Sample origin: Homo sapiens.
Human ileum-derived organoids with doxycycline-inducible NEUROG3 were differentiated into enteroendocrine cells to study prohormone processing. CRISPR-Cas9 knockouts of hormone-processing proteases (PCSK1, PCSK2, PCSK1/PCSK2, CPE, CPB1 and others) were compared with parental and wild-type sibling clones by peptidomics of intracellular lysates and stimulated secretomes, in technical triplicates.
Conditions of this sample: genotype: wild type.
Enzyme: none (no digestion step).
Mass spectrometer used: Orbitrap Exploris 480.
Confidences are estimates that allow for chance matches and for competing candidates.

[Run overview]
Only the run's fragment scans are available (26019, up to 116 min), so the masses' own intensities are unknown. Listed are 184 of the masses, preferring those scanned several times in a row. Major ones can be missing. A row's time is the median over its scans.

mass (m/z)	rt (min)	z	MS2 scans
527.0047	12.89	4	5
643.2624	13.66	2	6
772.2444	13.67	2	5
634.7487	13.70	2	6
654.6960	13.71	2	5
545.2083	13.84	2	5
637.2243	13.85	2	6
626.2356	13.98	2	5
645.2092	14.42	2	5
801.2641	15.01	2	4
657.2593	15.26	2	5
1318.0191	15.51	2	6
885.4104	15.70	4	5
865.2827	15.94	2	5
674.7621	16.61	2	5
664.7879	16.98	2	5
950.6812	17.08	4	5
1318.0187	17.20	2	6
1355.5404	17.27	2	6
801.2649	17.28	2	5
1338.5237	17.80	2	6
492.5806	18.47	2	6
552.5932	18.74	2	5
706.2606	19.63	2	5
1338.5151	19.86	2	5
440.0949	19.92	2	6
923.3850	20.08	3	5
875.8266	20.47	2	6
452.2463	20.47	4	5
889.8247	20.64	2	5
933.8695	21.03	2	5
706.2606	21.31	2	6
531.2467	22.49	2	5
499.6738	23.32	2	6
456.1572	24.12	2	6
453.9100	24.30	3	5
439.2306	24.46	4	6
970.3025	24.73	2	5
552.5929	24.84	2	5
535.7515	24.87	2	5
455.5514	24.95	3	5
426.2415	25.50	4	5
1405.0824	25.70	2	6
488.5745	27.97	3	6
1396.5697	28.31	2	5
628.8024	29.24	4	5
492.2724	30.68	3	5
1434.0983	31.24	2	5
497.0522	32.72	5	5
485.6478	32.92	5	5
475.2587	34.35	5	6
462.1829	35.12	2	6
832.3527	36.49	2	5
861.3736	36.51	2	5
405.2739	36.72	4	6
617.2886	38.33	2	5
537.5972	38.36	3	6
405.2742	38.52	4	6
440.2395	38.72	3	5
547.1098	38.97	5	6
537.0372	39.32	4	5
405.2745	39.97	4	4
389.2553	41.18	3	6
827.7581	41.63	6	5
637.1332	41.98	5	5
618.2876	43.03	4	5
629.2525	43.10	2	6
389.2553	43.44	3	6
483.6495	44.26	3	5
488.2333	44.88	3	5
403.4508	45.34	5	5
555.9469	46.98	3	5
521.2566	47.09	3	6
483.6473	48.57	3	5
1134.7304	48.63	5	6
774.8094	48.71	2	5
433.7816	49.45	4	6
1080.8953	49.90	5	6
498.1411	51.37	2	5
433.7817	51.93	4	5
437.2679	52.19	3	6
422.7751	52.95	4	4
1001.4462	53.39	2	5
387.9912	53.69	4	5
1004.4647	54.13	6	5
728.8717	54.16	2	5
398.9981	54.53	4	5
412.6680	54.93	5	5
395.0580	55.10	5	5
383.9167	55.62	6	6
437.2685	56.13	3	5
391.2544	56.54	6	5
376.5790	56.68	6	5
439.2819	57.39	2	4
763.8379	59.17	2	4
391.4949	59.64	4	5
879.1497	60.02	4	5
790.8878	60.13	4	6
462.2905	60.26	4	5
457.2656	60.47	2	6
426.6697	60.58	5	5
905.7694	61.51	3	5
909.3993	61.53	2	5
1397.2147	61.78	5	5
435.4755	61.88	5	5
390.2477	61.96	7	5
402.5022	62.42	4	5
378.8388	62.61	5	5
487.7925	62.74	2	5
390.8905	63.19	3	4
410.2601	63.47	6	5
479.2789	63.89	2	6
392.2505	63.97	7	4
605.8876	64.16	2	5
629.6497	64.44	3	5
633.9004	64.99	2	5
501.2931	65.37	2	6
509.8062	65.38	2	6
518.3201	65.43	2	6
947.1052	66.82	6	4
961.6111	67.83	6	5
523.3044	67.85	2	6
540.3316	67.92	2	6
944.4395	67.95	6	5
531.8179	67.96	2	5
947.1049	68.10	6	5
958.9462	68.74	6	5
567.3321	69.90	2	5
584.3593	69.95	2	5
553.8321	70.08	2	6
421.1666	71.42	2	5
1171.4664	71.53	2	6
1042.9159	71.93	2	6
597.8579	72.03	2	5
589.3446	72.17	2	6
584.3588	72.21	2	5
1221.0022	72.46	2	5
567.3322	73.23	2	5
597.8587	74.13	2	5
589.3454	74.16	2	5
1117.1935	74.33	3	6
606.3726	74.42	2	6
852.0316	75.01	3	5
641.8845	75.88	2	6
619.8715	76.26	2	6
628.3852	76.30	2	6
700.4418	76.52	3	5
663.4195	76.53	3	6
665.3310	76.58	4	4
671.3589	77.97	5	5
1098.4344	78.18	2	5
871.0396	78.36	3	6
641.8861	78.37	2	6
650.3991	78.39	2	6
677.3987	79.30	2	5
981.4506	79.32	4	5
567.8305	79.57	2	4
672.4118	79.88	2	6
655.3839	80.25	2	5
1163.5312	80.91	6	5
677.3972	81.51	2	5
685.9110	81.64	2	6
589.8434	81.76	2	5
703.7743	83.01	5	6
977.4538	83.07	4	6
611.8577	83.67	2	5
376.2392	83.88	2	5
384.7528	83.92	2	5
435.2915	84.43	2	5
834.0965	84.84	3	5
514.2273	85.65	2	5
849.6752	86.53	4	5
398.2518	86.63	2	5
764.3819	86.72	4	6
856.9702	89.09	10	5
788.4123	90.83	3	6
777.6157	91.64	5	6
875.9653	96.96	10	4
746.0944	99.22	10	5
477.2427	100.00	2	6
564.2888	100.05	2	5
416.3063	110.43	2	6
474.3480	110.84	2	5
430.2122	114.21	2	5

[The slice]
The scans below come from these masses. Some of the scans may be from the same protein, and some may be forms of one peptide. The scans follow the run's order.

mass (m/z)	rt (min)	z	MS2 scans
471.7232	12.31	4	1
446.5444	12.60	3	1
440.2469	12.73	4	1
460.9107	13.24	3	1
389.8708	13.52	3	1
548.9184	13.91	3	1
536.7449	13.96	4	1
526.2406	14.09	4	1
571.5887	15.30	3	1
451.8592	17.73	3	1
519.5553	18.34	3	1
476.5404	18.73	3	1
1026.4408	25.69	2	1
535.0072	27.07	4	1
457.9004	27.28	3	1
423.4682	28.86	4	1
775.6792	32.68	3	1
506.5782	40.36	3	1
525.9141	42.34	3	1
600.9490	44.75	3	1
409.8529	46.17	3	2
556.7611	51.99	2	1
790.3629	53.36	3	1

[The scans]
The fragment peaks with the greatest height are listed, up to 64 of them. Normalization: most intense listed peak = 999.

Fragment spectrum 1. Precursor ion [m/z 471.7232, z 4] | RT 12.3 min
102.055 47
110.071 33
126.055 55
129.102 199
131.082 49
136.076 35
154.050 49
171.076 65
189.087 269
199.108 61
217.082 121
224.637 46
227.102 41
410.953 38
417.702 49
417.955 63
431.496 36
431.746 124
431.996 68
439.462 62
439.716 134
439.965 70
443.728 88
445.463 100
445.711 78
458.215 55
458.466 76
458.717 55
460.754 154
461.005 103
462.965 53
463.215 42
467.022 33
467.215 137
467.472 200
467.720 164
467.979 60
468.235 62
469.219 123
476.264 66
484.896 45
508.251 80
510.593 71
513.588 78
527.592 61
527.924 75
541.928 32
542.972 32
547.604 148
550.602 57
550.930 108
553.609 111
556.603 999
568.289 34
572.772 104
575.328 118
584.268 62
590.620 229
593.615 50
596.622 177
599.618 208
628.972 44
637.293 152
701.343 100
Match: SESKRETEYGPC[Carbamidomethyl]RRE, 90%
Labelled peaks: y13^3 (556.603), a2 (189.087), y14^3 (599.618), precursor-H2O^4 (467.215), y7^2 (469.219), b2 (217.082), y12^3 13C (527.924), y13^4 13C (417.955), b10^2 (584.268), y12^3 (527.592), y13^4 (417.702), Imm-E (102.055), y11^3 (484.896), Imm-Y (136.076)

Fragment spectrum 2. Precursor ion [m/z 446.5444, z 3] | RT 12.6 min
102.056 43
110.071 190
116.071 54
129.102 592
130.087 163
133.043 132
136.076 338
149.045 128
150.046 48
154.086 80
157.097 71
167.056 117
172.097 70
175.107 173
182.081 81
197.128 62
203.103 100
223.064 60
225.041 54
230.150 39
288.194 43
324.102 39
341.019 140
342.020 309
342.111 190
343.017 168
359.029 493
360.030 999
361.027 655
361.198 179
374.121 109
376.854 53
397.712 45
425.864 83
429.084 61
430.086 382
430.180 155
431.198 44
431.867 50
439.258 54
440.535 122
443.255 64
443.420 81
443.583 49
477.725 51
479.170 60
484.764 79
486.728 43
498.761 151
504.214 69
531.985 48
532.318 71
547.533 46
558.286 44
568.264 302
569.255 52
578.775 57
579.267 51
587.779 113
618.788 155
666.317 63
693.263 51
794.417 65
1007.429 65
Match: TTKGKEDVHC[Carbamidomethyl]Y, 99%
Labelled peaks: Imm-Y (136.076), y9^2 (568.264), y2 (342.111), Imm-H (110.071), a2 (175.107), y10^2 (618.788), b9^2 (498.761), Imm-C(cam) (133.043), precursor-H2O^3 (440.535), b2 (203.103), y1 (182.081), b3-H2O^2 (157.097), y8^2 (504.214), y8 (1007.429), y3 (479.170), b10^2 (578.775), y5 (693.263), Imm-E (102.056), y2-H2O (324.102)

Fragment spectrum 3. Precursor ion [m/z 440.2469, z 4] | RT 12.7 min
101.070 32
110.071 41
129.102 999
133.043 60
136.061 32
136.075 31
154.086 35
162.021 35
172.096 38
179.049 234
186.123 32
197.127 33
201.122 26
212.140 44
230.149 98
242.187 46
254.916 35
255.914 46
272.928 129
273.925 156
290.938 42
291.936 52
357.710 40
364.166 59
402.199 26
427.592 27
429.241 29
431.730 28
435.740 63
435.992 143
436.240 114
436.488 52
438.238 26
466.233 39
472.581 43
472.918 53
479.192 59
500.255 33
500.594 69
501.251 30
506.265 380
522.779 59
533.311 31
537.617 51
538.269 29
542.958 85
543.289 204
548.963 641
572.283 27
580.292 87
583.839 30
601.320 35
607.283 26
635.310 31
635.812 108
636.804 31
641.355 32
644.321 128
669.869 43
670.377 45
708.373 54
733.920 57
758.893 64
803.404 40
Match: no reliable match

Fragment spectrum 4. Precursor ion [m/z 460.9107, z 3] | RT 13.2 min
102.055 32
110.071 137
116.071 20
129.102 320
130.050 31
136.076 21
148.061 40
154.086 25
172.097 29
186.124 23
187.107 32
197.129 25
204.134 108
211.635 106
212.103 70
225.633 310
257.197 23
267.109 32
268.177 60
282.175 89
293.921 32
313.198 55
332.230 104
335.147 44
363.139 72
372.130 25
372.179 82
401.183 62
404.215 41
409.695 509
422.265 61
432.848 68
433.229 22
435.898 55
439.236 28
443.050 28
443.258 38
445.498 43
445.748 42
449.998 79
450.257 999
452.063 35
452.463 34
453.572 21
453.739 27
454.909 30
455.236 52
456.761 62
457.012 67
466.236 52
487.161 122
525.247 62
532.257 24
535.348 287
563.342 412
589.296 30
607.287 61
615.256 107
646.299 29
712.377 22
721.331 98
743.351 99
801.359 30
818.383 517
Match: RGVHIPNC[Carbamidomethyl]DKKG, 99%
Labelled peaks: b4 (450.257), y7 (818.383), y7^2 (409.695), b5 (563.342), b4^2 (225.633), a5 (535.348), Imm-H (110.071), int. PNC[Carbamidomethyl]D (487.161), y2 (204.134), int. PNC[Carbamidomethyl]DK (615.256), y3 (332.230), int. PNC[Carbamidomethyl]DKK (743.351), y6 (721.331), b5^2 (282.175), int. PN (212.103), b9^2 (525.247), y7-NH3^2 (401.183), y5 (607.287), a4 (422.265), b3 (313.198), y8^2 (466.236), precursor-NH3^3 (455.236), y2-NH3 (187.107), y7-NH3 (801.359), b10^2 (589.296), precursor-H2O^3 (454.909), int. C[Carbamidomethyl]DKK (532.257), y2-H2O (186.124), int. KK (257.197), b4-NH3 (433.229)

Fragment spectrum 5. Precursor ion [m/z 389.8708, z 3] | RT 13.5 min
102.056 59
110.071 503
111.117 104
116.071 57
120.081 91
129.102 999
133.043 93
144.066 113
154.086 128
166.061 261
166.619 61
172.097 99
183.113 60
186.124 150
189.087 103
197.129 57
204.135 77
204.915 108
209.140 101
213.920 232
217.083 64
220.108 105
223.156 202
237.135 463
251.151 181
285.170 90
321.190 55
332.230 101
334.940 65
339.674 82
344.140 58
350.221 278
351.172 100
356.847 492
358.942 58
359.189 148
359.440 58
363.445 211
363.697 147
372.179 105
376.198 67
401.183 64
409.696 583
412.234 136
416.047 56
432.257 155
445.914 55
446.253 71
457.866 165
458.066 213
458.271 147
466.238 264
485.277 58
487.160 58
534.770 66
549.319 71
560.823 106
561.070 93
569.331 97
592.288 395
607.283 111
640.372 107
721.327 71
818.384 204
Against scan 4, this peptide measures about 213.12 Da lighter. Recurring here: that scan's y2, y3, y5, y6, y7, y7^2 and y8^2. Moved by the same mass: that scan's b4 to 237.135 (b2 here), b5 to 350.221 (b3 here).
Match: VHIPNC[Carbamidomethyl]DKKG, 99%
Labelled peaks: y7^2 (409.696), Imm-H (110.071), y9^3 (356.847), b2 (237.135), b3 (350.221), y8^2 (466.238), y7 (818.384), y2-H2O (186.124), y5 (607.283), y3 (332.230), a2 (209.140), Imm-C(cam) (133.043), y2 (204.135), y6 (721.327), y9^2 (534.770), y7-NH3^2 (401.183), y3^2 (166.619), int. PNC[Carbamidomethyl]D (487.160)

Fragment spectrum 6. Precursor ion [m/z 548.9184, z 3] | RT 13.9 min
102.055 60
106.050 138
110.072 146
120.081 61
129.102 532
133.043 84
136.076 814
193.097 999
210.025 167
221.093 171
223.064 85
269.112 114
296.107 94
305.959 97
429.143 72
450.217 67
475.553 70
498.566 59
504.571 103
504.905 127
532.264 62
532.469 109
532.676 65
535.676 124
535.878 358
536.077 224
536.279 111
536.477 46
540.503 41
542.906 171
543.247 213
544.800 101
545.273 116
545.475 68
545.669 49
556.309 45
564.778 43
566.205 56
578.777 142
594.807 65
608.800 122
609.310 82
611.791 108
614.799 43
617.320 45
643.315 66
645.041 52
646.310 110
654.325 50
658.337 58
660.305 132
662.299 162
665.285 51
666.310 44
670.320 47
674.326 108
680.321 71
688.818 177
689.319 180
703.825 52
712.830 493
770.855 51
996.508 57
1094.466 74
Match: GYTTKGKEDVHC[Carbamidomethyl]YS, 99%
Labelled peaks: a2 (193.097), Imm-Y (136.076), y12^2 (712.830), precursor-NH3^3 (543.247), b12^2 13C (689.319), b12^2 (688.818), b2 (221.093), precursor-H2O^3 (542.906), y11^2 (662.299), Imm-H (110.072), y1 (106.050), b11^2 (608.800), y2 (269.112), y10^2 (611.791), Imm-C(cam) (133.043), y9 (1094.466), y3 (429.143), y12^3 (475.553), Imm-E (102.055), y4 (566.205), y12-H2O^2 (703.825)

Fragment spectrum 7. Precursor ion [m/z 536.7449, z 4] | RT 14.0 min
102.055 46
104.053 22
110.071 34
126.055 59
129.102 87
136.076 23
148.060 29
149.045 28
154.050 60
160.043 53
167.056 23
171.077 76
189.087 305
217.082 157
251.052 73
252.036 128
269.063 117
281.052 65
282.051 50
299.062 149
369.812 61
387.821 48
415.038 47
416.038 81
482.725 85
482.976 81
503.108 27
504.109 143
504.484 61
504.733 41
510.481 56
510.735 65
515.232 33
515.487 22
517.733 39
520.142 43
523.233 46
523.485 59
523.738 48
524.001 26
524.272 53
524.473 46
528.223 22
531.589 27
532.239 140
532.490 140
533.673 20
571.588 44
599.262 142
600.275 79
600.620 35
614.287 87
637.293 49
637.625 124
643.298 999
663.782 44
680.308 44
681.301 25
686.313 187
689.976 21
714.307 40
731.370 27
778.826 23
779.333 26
Compared with scan 1, this peptide measures about 260.09 Da heavier. The peaks in common include scan 1's b2. Moved by the same mass, divided by the ion's charge: scan 1's y7^2 to 599.262 (y9^2 here), y11^3 to 571.588 (y13^3 here), y12^3 to 614.287 (y14^3 here), y13^3 to 643.298 (y15^3 here), y13^4 to 482.725 (y15^4 here).
Match: SESKRETEYGPC[Carbamidomethyl]RREME, 99%
Labelled peaks: y15^3 (643.298), a2 (189.087), y16^3 (686.313), b2 (217.082), y9^2 (599.262), precursor-NH3^4 (532.490), precursor-H2O^4 (532.239), y14^3 (614.287), y15^4 (482.725), y15^4 13C (482.976), Imm-E (102.055), y13^3 (571.588), y10^2 (663.782), y11^2 (714.307), y8^2 (517.733), y1 (148.060), y12^2 13C (779.333), y12^2 (778.826), Imm-Y (136.076), Imm-M (104.053)

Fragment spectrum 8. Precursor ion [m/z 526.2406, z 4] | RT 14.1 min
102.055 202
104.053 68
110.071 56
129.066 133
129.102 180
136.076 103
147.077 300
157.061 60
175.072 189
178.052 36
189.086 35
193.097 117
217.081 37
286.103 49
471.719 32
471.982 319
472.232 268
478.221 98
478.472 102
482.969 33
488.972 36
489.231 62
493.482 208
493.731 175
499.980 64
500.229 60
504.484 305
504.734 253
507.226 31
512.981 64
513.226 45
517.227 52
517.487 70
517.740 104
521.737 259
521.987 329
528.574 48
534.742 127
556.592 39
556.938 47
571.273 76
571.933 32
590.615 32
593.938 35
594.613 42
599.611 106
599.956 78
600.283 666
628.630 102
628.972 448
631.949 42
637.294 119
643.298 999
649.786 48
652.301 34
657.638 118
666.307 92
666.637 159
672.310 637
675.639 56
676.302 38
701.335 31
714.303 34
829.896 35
Match: SSESKRETEYGPC[Carbamidomethyl]RREM, 98%
Labelled peaks: y15^3 (643.298), y14^3 (600.283), y16^3 (672.310), precursor-NH3^4 (521.987), y16^4 (504.484), a2 (147.077), precursor-H2O^4 (521.737), y16^4 13C (504.734), Imm-E (102.055), b2 (175.072), y8^2 (534.742), b9^2 (517.740), Imm-Y (136.076), y13^3 (571.273), Imm-M (104.053), b2-H2O (157.061), b3-H2O (286.103), y12^3 (528.574), y10^2 (649.786), b14^3 (556.592), int. SE (217.081), int. SE-CO (189.086), y11^2 (714.303)

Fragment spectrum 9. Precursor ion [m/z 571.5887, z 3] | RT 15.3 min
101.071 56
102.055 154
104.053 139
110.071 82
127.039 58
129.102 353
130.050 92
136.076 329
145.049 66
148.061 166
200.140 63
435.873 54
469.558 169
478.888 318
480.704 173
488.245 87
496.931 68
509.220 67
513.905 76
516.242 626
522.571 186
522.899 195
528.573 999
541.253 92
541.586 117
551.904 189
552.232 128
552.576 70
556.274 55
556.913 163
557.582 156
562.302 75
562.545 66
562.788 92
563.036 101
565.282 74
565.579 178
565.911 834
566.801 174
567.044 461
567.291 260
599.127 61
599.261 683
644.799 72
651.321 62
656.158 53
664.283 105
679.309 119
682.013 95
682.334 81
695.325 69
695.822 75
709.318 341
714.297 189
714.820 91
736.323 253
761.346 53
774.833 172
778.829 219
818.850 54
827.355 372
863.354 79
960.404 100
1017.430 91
Compared with scan 7, the neutral mass is about 431.21 Da lighter. Recurring here: scan 7's y1, y9^2 and y12^2.
Match: RETEYGPC[Carbamidomethyl]RREME, 99%
Labelled peaks: precursor-NH3^3 (565.911), y9^2 (599.261), b4 (516.242), b11-NH3^2 (709.318), Imm-Y (136.076), b6 (736.323), y12^2 (778.829), precursor-H2O^3 (565.579), y7-NH3^2 (480.704), b12-NH3^2 (774.833), y1 (148.061), Imm-E (102.055), Imm-M (104.053), b5 (679.309), y7-NH3 (960.404), y1-H2O (130.050), y8-NH3 (1017.430), a4 (488.245), y6-NH3 (863.354), b10-NH3^2 (644.799), y8-NH3^2 (509.220)

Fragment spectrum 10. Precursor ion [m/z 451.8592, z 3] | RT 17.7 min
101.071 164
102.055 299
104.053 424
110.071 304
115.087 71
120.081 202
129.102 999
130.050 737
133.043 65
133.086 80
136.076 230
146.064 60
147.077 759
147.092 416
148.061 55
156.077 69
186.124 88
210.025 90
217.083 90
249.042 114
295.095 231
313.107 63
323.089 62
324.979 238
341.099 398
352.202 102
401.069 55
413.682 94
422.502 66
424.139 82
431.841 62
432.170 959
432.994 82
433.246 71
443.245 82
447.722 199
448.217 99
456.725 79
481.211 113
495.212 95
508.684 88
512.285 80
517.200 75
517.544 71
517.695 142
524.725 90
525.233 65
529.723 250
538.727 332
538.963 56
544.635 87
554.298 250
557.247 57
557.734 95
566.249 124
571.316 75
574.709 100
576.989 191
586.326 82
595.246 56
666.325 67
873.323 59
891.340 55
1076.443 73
Match: GKEDVHC[Carbamidomethyl]YSMQ, 99%
Labelled peaks: y1 (147.077), y1-NH3 (130.050), Imm-M (104.053), b9^2 (538.727), Imm-H (110.071), Imm-E (102.055), b9-H2O^2 (529.723), Imm-Y (136.076), Imm-Q (101.071), b8^2 (495.212), b7^2 (413.682), b2 (186.124), b9 (1076.443), b6 (666.325), Imm-C(cam) (133.043), b10-H2O^2 (595.246)

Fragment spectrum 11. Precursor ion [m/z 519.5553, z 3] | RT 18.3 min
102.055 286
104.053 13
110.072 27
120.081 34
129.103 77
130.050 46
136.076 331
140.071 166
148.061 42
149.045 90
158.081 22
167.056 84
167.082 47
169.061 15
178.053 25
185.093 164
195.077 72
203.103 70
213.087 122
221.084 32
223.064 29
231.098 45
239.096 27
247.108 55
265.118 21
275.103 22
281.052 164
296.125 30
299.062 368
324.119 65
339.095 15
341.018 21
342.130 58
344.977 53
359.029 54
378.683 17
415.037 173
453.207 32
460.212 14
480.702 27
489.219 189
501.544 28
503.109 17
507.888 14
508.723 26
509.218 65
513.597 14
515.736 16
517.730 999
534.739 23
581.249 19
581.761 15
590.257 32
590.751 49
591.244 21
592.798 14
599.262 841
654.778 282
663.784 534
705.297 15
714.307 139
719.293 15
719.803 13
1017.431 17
Relative to scan 7, this peptide measures about 587.31 Da lighter. Shared peaks include that scan's y1, y8^2, y9^2, y10^2 and y11^2.
Match: ETEYGPC[Carbamidomethyl]RREME, 99%
Labelled peaks: y8^2 (517.730), y9^2 (599.262), y10^2 (663.784), Imm-Y (136.076), a1 (102.055), y10-H2O^2 (654.778), y7^2 (489.219), y11^2 (714.307), b2-H2O (213.087), a2 (203.103), y8-NH3^2 (509.218), b3-H2O (342.130), y9-NH3^2 (590.751), y1-H2O (130.050), b2 (231.098), y1 (148.061), y9-H2O^2 (590.257), y7-NH3^2 (480.702), y8-H2O^2 (508.723), y8-NH3 (1017.431), b11^2 (705.297), Imm-M (104.053)

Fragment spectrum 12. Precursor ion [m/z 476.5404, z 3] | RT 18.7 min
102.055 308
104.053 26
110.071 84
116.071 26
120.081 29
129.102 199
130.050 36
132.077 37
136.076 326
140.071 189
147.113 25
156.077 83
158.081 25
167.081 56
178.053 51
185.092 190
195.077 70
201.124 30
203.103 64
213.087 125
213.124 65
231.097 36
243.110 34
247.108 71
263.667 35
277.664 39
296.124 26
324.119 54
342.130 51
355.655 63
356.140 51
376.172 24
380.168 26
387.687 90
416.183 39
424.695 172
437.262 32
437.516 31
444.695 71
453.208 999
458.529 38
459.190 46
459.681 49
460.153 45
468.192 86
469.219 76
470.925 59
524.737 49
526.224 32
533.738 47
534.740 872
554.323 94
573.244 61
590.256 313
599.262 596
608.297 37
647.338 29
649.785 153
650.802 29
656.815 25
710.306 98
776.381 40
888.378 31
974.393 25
Against scan 11, the neutral mass is about 129.04 Da lighter. The peaks in common include scan 11's b2. Shifted by that mass, divided by the ion's charge: that scan's y7^2 to 424.695 (y6^2 here), y8^2 to 453.208 (y7^2 here), y9^2 to 534.740 (y8^2 here), y10^2 to 599.262 (y9^2 here), y11^2 to 649.785 (y10^2 here).
Match: ETEYGPC[Carbamidomethyl]RREM, 99%
Labelled peaks: y7^2 (453.208), y8^2 (534.740), y9^2 (599.262), Imm-Y (136.076), y9-H2O^2 (590.256), a1 (102.055), y6^2 (424.695), y10^2 (649.785), b2-H2O (213.087), y7-NH3^2 (444.695), a2 (203.103), b3-H2O (342.130), y6-NH3^2 (416.183), b2 (231.097), y8-NH3^2 (526.224), y7-NH3 (888.378), Imm-M (104.053), y5^2 (376.172)

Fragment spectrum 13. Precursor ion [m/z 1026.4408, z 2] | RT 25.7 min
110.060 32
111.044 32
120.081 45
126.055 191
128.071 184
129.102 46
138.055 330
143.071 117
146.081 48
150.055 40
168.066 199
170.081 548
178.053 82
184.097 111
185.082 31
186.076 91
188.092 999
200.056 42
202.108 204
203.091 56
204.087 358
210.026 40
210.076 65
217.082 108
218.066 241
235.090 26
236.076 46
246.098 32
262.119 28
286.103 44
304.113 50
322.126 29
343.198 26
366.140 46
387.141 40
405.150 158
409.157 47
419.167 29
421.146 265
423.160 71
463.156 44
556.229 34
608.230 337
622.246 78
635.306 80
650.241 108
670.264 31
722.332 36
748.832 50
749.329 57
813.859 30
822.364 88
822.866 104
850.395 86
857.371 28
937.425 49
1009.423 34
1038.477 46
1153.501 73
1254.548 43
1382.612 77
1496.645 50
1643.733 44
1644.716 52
Match: KVDYESQSTDTQNFSSES, 99%
Labelled peaks: y2-H2O (217.082), b14^2 13C (822.866), b14^2 (822.364), b7 (850.395), b5 (635.306), b12 (1382.612), b10 (1153.501), b13^2 13C (749.329), y3-H2O (304.113), b13^2 (748.832), b13 (1496.645), b8 (937.425), y4 (409.157), b9 (1038.477), Imm-F (120.081), b14 (1643.733), b11 (1254.548), b6 (722.332), y5 (556.229), y6 (670.264), b14-NH3^2 (813.859), y3 (322.126), b15-NH3^2 (857.371), y2 (235.090), b3 (343.198)

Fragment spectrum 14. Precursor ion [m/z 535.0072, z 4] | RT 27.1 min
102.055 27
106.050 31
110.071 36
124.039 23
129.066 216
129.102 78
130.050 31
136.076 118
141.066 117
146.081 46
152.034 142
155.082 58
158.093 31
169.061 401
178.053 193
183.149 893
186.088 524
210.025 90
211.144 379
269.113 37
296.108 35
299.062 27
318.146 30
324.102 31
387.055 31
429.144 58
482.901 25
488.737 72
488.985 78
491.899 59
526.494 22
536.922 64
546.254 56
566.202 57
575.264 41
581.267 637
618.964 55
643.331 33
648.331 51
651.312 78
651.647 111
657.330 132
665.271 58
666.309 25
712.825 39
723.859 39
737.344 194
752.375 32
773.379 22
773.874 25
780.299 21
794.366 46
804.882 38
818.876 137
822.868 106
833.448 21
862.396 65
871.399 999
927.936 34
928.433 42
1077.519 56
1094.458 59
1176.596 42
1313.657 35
Compared with scan 6, the neutral mass is about 492.27 Da heavier. The peaks in common include scan 6's y1, y2, y3, y4, y9 and y12^2.
Match: GQPLPGYTTKGKEDVHC[Carbamidomethyl]YS, 99%
Labelled peaks: y15^2 (871.399), int. PL-CO (183.149), y15^3 (581.267), b2 (186.088), b2-NH3 (169.061), int. PL (211.144), Imm-Y (136.076), y17^3 13C (651.647), y14^2 (822.868), y17^3 (651.312), y17^4 13C (488.985), y17^4 (488.737), y15-H2O^2 (862.396), y9 (1094.458), int. PG (155.082), y5 (665.271), y3 (429.144), y4 (566.202), y16^3 (618.964), int. PGYTTK (648.331), y13^2 (794.366), y16^2 13C (928.433), y12^2 (712.825), y2 (269.113), Imm-H (110.071), int. C[Carbamidomethyl]Y-CO (296.108), y16^2 (927.936), int. C[Carbamidomethyl]Y (324.102), y1 (106.050), a2 (158.093), int. PGY (318.146), Imm-E (102.055), y6 (780.299)

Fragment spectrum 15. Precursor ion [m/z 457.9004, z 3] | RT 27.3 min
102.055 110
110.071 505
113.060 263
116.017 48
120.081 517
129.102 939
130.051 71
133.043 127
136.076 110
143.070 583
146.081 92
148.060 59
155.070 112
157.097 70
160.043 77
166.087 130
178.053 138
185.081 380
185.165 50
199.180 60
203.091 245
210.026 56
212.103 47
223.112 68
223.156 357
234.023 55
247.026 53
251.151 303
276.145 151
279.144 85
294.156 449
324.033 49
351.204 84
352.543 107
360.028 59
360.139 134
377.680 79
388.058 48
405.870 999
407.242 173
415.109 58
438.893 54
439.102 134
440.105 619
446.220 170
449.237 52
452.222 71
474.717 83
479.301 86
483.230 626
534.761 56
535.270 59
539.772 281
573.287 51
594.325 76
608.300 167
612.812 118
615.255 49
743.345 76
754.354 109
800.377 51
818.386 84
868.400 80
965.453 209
Match: GVHIPNC[Carbamidomethyl]DKKGF, 99%
Labelled peaks: y10^3 (405.870), a2 (129.102), y8^2 (483.230), Imm-F (120.081), Imm-H (110.071), b3 (294.156), int. HI-CO (223.156), int. HI (251.151), y9^2 (539.772), y8 (965.453), b4 (407.242), y10^2 (608.300), b3-H2O (276.145), y1 (166.087), Imm-C(cam) (133.043), y6 (754.354), y4 (479.301), y3 (351.204), y8-NH3^2 (474.717), y7 (868.400), y6^2 (377.680), y5 (594.325), precursor-NH3^3 (452.222), b2 (157.097), y2 (223.112), y11^3 (438.893), int. PNC[Carbamidomethyl]DK (615.255), int. PN (212.103)

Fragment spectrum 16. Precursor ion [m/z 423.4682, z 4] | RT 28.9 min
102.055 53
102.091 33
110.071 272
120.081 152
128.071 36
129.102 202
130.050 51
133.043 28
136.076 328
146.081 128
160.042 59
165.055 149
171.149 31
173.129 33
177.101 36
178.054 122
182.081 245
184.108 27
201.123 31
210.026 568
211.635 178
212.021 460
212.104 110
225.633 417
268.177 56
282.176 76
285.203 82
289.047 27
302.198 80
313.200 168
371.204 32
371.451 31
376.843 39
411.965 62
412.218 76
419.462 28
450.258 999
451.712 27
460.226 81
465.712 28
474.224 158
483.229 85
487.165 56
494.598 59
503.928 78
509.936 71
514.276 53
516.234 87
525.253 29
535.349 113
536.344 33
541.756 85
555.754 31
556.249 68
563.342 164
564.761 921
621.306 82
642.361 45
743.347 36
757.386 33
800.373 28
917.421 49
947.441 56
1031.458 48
Against scan 4, this peptide measures about 310.13 Da heavier. The peaks in common include scan 4's b3, b4, b4^2, b5, b5^2 and b9^2. Shifted by that mass, divided by the ion's charge: scan 4's y3 to 642.361 (y5 here), y5 to 917.421 (y7 here), y6 to 1031.458 (y8 here), y7^2 to 564.761 (y9^2 here), y8^2 to 621.306 (y10^2 here).
Match: RGVHIPNC[Carbamidomethyl]DKKGFY, 99%
Labelled peaks: b4 (450.258), y9^2 (564.761), b4^2 (225.633), Imm-Y (136.076), Imm-H (110.071), y1 (182.081), b3 (313.200), b5 (563.342), Imm-F (120.081), a5 (535.349), int. PN (212.104), y8^2 (516.234), y10^2 (621.306), a3 (285.203), y11^3 (460.226), b13^3 (503.928), b5^2 (282.176), y9-NH3^2 (556.249), int. PNC[Carbamidomethyl]D (487.165), y7 (917.421), y8 (1031.458), y5 (642.361), y9^3 (376.843), int. PNC[Carbamidomethyl]DKK (743.347), y6 (757.386), y9-H2O^2 (555.754), b9^2 (525.253), Imm-C(cam) (133.043), int. PN-CO (184.108)

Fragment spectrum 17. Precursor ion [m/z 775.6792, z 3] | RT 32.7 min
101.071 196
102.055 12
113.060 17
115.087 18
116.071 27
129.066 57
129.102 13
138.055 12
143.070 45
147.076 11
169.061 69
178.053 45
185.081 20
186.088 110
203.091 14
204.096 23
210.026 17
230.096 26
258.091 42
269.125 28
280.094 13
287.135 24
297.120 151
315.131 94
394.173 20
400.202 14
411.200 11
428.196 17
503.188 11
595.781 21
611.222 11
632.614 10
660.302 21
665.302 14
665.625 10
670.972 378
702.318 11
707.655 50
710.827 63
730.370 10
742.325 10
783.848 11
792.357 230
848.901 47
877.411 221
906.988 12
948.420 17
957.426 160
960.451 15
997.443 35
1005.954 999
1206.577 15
Match: EGQPC[Carbamidomethyl]GIYTERC[Carbamidomethyl]GSGLRC[Carbamidomethyl]QP, 99%
Labelled peaks: y17^2 (1005.954), y17^3 (670.972), y13^2 (792.357), y15^2 (877.411), Imm-Q (101.071), y16^2 (957.426), b3-H2O (297.120), int. GQ (186.088), b3 (315.131), b2-H2O (169.061), y12^2 (710.827), y14^2 (848.901), int. PC[Carbamidomethyl] (258.091), y17-NH3^2 (997.443), y1 (116.071), int. PC[Carbamidomethyl]-CO (230.096), a3 (287.135), y11^2 (660.302), y10^2 (595.781), b4-H2O (394.173), int. PC[Carbamidomethyl]GI (428.196), y16-H2O^2 (948.420), y7-H2O^2 (400.202), a1 (102.055), b6-H2O (611.222), y12-NH3^2 (702.318), y13-NH3^2 (783.848), y6 (730.370), b7 (742.325)

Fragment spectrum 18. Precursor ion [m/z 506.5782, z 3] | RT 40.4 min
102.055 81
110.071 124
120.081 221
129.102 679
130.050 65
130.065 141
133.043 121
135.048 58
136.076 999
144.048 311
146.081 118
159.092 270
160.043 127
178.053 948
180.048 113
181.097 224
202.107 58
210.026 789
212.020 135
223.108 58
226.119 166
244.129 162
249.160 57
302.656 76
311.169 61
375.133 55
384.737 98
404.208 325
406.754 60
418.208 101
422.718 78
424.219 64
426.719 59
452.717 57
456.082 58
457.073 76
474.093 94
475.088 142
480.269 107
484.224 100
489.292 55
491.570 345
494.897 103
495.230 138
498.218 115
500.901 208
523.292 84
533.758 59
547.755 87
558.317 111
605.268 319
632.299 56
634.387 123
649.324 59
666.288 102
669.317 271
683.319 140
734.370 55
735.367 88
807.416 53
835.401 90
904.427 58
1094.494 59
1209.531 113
Match: KRGFC[Carbamidomethyl]WC[Carbamidomethyl]VDKY-[Amidated], 99%
Labelled peaks: Imm-Y (136.076), b9^2 (605.268), b10^2 (669.317), Imm-W (159.092), y1 (181.097), Imm-F (120.081), precursor-NH3^3 (500.901), y5 (683.319), Imm-C(cam) (133.043), b7^2 (498.218), b9 (1209.531), y5-NH3 (666.288), b6^2 (418.208), b6 (835.401), b8^2 (547.755), y4 (523.292), y3 (424.219), b5 (649.324), b8 (1094.494), b5-NH3 (632.299), int. C[Carbamidomethyl]VD (375.133), b4 (489.292)

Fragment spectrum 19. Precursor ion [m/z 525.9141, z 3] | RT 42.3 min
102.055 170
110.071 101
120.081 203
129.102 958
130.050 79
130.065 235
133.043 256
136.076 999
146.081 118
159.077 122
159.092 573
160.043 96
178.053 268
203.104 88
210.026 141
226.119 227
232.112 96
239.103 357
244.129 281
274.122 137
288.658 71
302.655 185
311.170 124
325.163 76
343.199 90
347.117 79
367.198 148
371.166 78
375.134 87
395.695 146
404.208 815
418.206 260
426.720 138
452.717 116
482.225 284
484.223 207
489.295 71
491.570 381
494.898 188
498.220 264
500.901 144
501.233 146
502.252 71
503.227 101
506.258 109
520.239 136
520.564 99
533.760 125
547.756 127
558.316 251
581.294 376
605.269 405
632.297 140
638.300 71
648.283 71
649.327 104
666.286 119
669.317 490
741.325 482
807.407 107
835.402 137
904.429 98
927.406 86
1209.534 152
Relative to scan 18, this peptide measures about 58.01 Da heavier. Recurring here: scan 18's b5, b6, b6^2, b7^2, b8^2, b9, b9^2 and b10^2. Moved by the same mass: that scan's y1 to 239.103 (y2 here), y3 to 482.225 (y4 here), y4 to 581.294 (y5 here), y5 to 741.325 (y6 here).
Match: KRGFC[Carbamidomethyl]WC[Carbamidomethyl]VDKYG, 99%
Labelled peaks: Imm-Y (136.076), Imm-W (159.092), b10^2 (669.317), y6 (741.325), b9^2 (605.269), y5 (581.294), y2 (239.103), y4 (482.225), int. DK (244.129), b7^2 (498.220), b6^2 (418.206), Imm-C(cam) (133.043), Imm-F (120.081), b9 (1209.534), y3 (367.198), b5-NH3 (632.297), b6 (835.402), precursor-NH3^3 (520.239), b8^2 (547.756), a6 (807.407), b5 (649.327), int. C[Carbamidomethyl]VDK (503.227), int. VDK (343.199), int. C[Carbamidomethyl]VD (375.134), y7 (927.406), int. C[Carbamidomethyl]W (347.117), y6^2 (371.166), b5^2 (325.163), b4 (489.295)

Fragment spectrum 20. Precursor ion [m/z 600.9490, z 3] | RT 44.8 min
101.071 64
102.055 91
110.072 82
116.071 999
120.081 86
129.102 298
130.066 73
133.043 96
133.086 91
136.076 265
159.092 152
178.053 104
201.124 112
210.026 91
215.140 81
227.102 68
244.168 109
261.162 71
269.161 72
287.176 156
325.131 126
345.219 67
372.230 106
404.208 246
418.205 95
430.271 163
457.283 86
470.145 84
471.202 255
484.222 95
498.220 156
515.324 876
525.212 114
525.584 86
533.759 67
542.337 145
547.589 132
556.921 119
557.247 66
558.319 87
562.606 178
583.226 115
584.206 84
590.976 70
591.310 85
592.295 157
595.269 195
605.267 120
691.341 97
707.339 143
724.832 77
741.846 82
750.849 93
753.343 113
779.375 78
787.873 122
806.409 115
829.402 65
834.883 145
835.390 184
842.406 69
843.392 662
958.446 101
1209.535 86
Against scan 19, this peptide measures about 225.10 Da heavier. The peaks in common include scan 19's b6, b6^2, b7^2, b9 and b9^2. Shifted by that mass: scan 19's y4 to 707.339 (y6 here), y5 to 806.409 (y7 here).
Match: KRGFC[Carbamidomethyl]WC[Carbamidomethyl]VDKYGQP, 90%
Labelled peaks: y1 (116.071), b13^2 (843.392), Imm-Y (136.076), precursor-NH3^3 (595.269), b6 (835.390), b7^2 (498.220), Imm-W (159.092), b13-NH3^2 (834.883), y6 (707.339), b9^2 (605.267), y7 (806.409), Imm-C(cam) (133.043), b6^2 (418.205), b11^2 (750.849), b9 (1209.535), Imm-F (120.081), b11-H2O^2 (741.846), y2-NH3 (227.102), Imm-Q (101.071)

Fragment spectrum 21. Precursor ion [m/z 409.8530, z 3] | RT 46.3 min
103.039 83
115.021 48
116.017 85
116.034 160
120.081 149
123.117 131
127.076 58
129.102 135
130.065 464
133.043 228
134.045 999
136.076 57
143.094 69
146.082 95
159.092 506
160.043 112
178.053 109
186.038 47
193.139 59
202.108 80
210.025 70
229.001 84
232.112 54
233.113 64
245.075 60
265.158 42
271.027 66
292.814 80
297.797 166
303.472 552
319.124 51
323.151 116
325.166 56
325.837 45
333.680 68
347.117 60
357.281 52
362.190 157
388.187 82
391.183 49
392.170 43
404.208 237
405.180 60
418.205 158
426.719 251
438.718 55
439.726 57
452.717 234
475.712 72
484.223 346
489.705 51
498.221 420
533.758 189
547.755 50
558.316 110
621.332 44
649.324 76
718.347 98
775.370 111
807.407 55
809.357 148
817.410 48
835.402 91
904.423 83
Against scan 19, the neutral mass is about 348.18 Da lighter. Recurring here: that scan's b5, b5^2, b6, b6^2, b7^2 and b8^2. Moved by the same mass: that scan's y4 to 134.045 (y1 here), y5 to 233.113 (y2 here).
Match: KRGFC[Carbamidomethyl]WC[Carbamidomethyl]VD, 99%
Labelled peaks: y1 (134.045), Imm-W (159.092), b7^2 (498.221), Imm-C(cam) (133.043), y1-H2O (116.034), b6^2 (418.205), Imm-F (120.081), b6 (835.402), b5 (649.324), y2 (233.113), b5^2 (325.166), a6 (807.407), b7-NH3^2 (489.705), b8^2 (547.755), a5 (621.332)

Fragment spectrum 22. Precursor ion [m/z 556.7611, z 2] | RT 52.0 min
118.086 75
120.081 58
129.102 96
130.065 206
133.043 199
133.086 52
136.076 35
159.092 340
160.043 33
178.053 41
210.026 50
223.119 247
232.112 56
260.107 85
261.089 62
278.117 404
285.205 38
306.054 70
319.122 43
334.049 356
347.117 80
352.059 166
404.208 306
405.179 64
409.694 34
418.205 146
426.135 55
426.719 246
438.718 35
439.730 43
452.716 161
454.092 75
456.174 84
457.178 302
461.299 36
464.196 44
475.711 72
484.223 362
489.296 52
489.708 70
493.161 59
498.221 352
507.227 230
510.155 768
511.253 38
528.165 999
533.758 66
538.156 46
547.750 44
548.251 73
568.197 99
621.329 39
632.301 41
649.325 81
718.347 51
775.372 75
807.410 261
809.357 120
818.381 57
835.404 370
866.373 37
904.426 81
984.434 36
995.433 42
Compared with scan 21, this peptide measures about 115.03 Da lighter. The peaks in common include scan 21's b5, b6, b6^2 and b7^2. Shifted by that mass: that scan's y2 to 118.086 (y1 here).
Match: KRGFC[Carbamidomethyl]WC[Carbamidomethyl]V, 99%
Labelled peaks: y2 (278.117), b6 (835.404), b7^2 (498.221), Imm-W (159.092), a6 (807.410), Imm-C(cam) (133.043), b6^2 (418.205), y2-H2O (260.107), b5 (649.325), y1 (118.086), precursor-NH3^2 (548.251), b7-NH3^2 (489.708), Imm-F (120.081), b6-NH3 (818.381), b4 (489.296), precursor-H2O^2 (547.750), y3 (464.196), b7 (995.433), b5-NH3 (632.301), a5 (621.329), b2 (285.205), a4 (461.299), b6-NH3^2 (409.694)

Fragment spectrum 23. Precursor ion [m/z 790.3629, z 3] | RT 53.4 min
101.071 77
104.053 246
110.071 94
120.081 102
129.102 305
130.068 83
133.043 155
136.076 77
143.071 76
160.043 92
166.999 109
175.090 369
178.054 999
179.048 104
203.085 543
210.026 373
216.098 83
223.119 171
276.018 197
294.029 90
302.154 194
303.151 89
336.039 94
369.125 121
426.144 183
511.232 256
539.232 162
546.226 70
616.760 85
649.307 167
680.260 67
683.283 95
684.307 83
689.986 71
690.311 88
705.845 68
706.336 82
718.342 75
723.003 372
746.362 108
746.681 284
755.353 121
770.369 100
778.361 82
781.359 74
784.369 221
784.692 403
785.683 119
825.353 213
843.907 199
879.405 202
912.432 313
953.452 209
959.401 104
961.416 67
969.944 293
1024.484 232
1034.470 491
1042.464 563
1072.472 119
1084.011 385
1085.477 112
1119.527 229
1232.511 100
Match: MAVEDHFELC[Carbamidomethyl]LAKC[Carbamidomethyl]RTSSQS, 99%
Labelled peaks: b2 (203.085), y17^2 (1034.470), precursor-NH3^3 (784.692), y18^2 (1084.011), y18^3 (723.003), a2 (175.090), y15^2 (912.432), y16^2 (969.944), y19^3 (746.681), Imm-M (104.053), y9 (1024.484), y19^2 (1119.527), precursor-H2O^3 (784.369), y7 (825.353), y8 (953.452), y14^2 (843.907), b3 (302.154), y11^2 (649.307), Imm-C(cam) (133.043), b9 (1072.472), b8 (959.401), Imm-F (120.081), y13^2 (770.369), b10 (1232.511), b6 (683.283), Imm-H (110.071), b10^2 (616.760), y2-H2O (216.098), Imm-Q (101.071), y17^3 (689.986), b5 (546.226), y12^2 (705.845)

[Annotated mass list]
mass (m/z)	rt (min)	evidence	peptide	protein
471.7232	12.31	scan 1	SESKRETEYGPC[Carbamidomethyl]RRE	IGFBP3
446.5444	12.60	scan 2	TTKGKEDVHC[Carbamidomethyl]Y	IGFBP3
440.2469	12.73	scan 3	unassigned	-
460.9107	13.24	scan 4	RGVHIPNC[Carbamidomethyl]DKKG	IGFBP3
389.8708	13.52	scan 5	VHIPNC[Carbamidomethyl]DKKG	IGFBP3
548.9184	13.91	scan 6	GYTTKGKEDVHC[Carbamidomethyl]YS	IGFBP3
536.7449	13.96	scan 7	SESKRETEYGPC[Carbamidomethyl]RREME	IGFBP3
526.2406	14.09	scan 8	SSESKRETEYGPC[Carbamidomethyl]RREM	IGFBP3
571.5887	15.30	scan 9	RETEYGPC[Carbamidomethyl]RREME	IGFBP3
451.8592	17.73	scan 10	GKEDVHC[Carbamidomethyl]YSMQ	IGFBP3
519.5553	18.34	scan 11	ETEYGPC[Carbamidomethyl]RREME	IGFBP3
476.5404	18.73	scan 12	ETEYGPC[Carbamidomethyl]RREM	IGFBP3
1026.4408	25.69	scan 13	KVDYESQSTDTQNFSSES	IGFBP3
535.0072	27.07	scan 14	GQPLPGYTTKGKEDVHC[Carbamidomethyl]YS	IGFBP3
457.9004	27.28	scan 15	GVHIPNC[Carbamidomethyl]DKKGF	IGFBP3
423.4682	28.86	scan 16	RGVHIPNC[Carbamidomethyl]DKKGFY	IGFBP3
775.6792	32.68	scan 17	EGQPC[Carbamidomethyl]GIYTERC[Carbamidomethyl]GSGLRC[Carbamidomethyl]QP	IGFBP3
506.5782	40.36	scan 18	KRGFC[Carbamidomethyl]WC[Carbamidomethyl]VDKY-[Amidated]	IGFBP3
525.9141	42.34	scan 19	KRGFC[Carbamidomethyl]WC[Carbamidomethyl]VDKYG	IGFBP3
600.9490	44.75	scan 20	KRGFC[Carbamidomethyl]WC[Carbamidomethyl]VDKYGQP	IGFBP3
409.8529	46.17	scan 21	KRGFC[Carbamidomethyl]WC[Carbamidomethyl]VD	IGFBP3
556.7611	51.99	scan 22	KRGFC[Carbamidomethyl]WC[Carbamidomethyl]V	IGFBP3
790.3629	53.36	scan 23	MAVEDHFELC[Carbamidomethyl]LAKC[Carbamidomethyl]RTSSQS	SPRING1

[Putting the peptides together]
- Scans 1, 2, 4, 5, 6, 7, 8, 9, 10, 11, 12, 13, 14, 15, 16, 17, 18, 19, 20, 21 and 22: 21 peptides of Insulin-like growth factor-binding protein 3 (IGFBP3, P17936). These scans cover residues 77-96, 187-218, 233-246 and 258-289 of its 291 residues.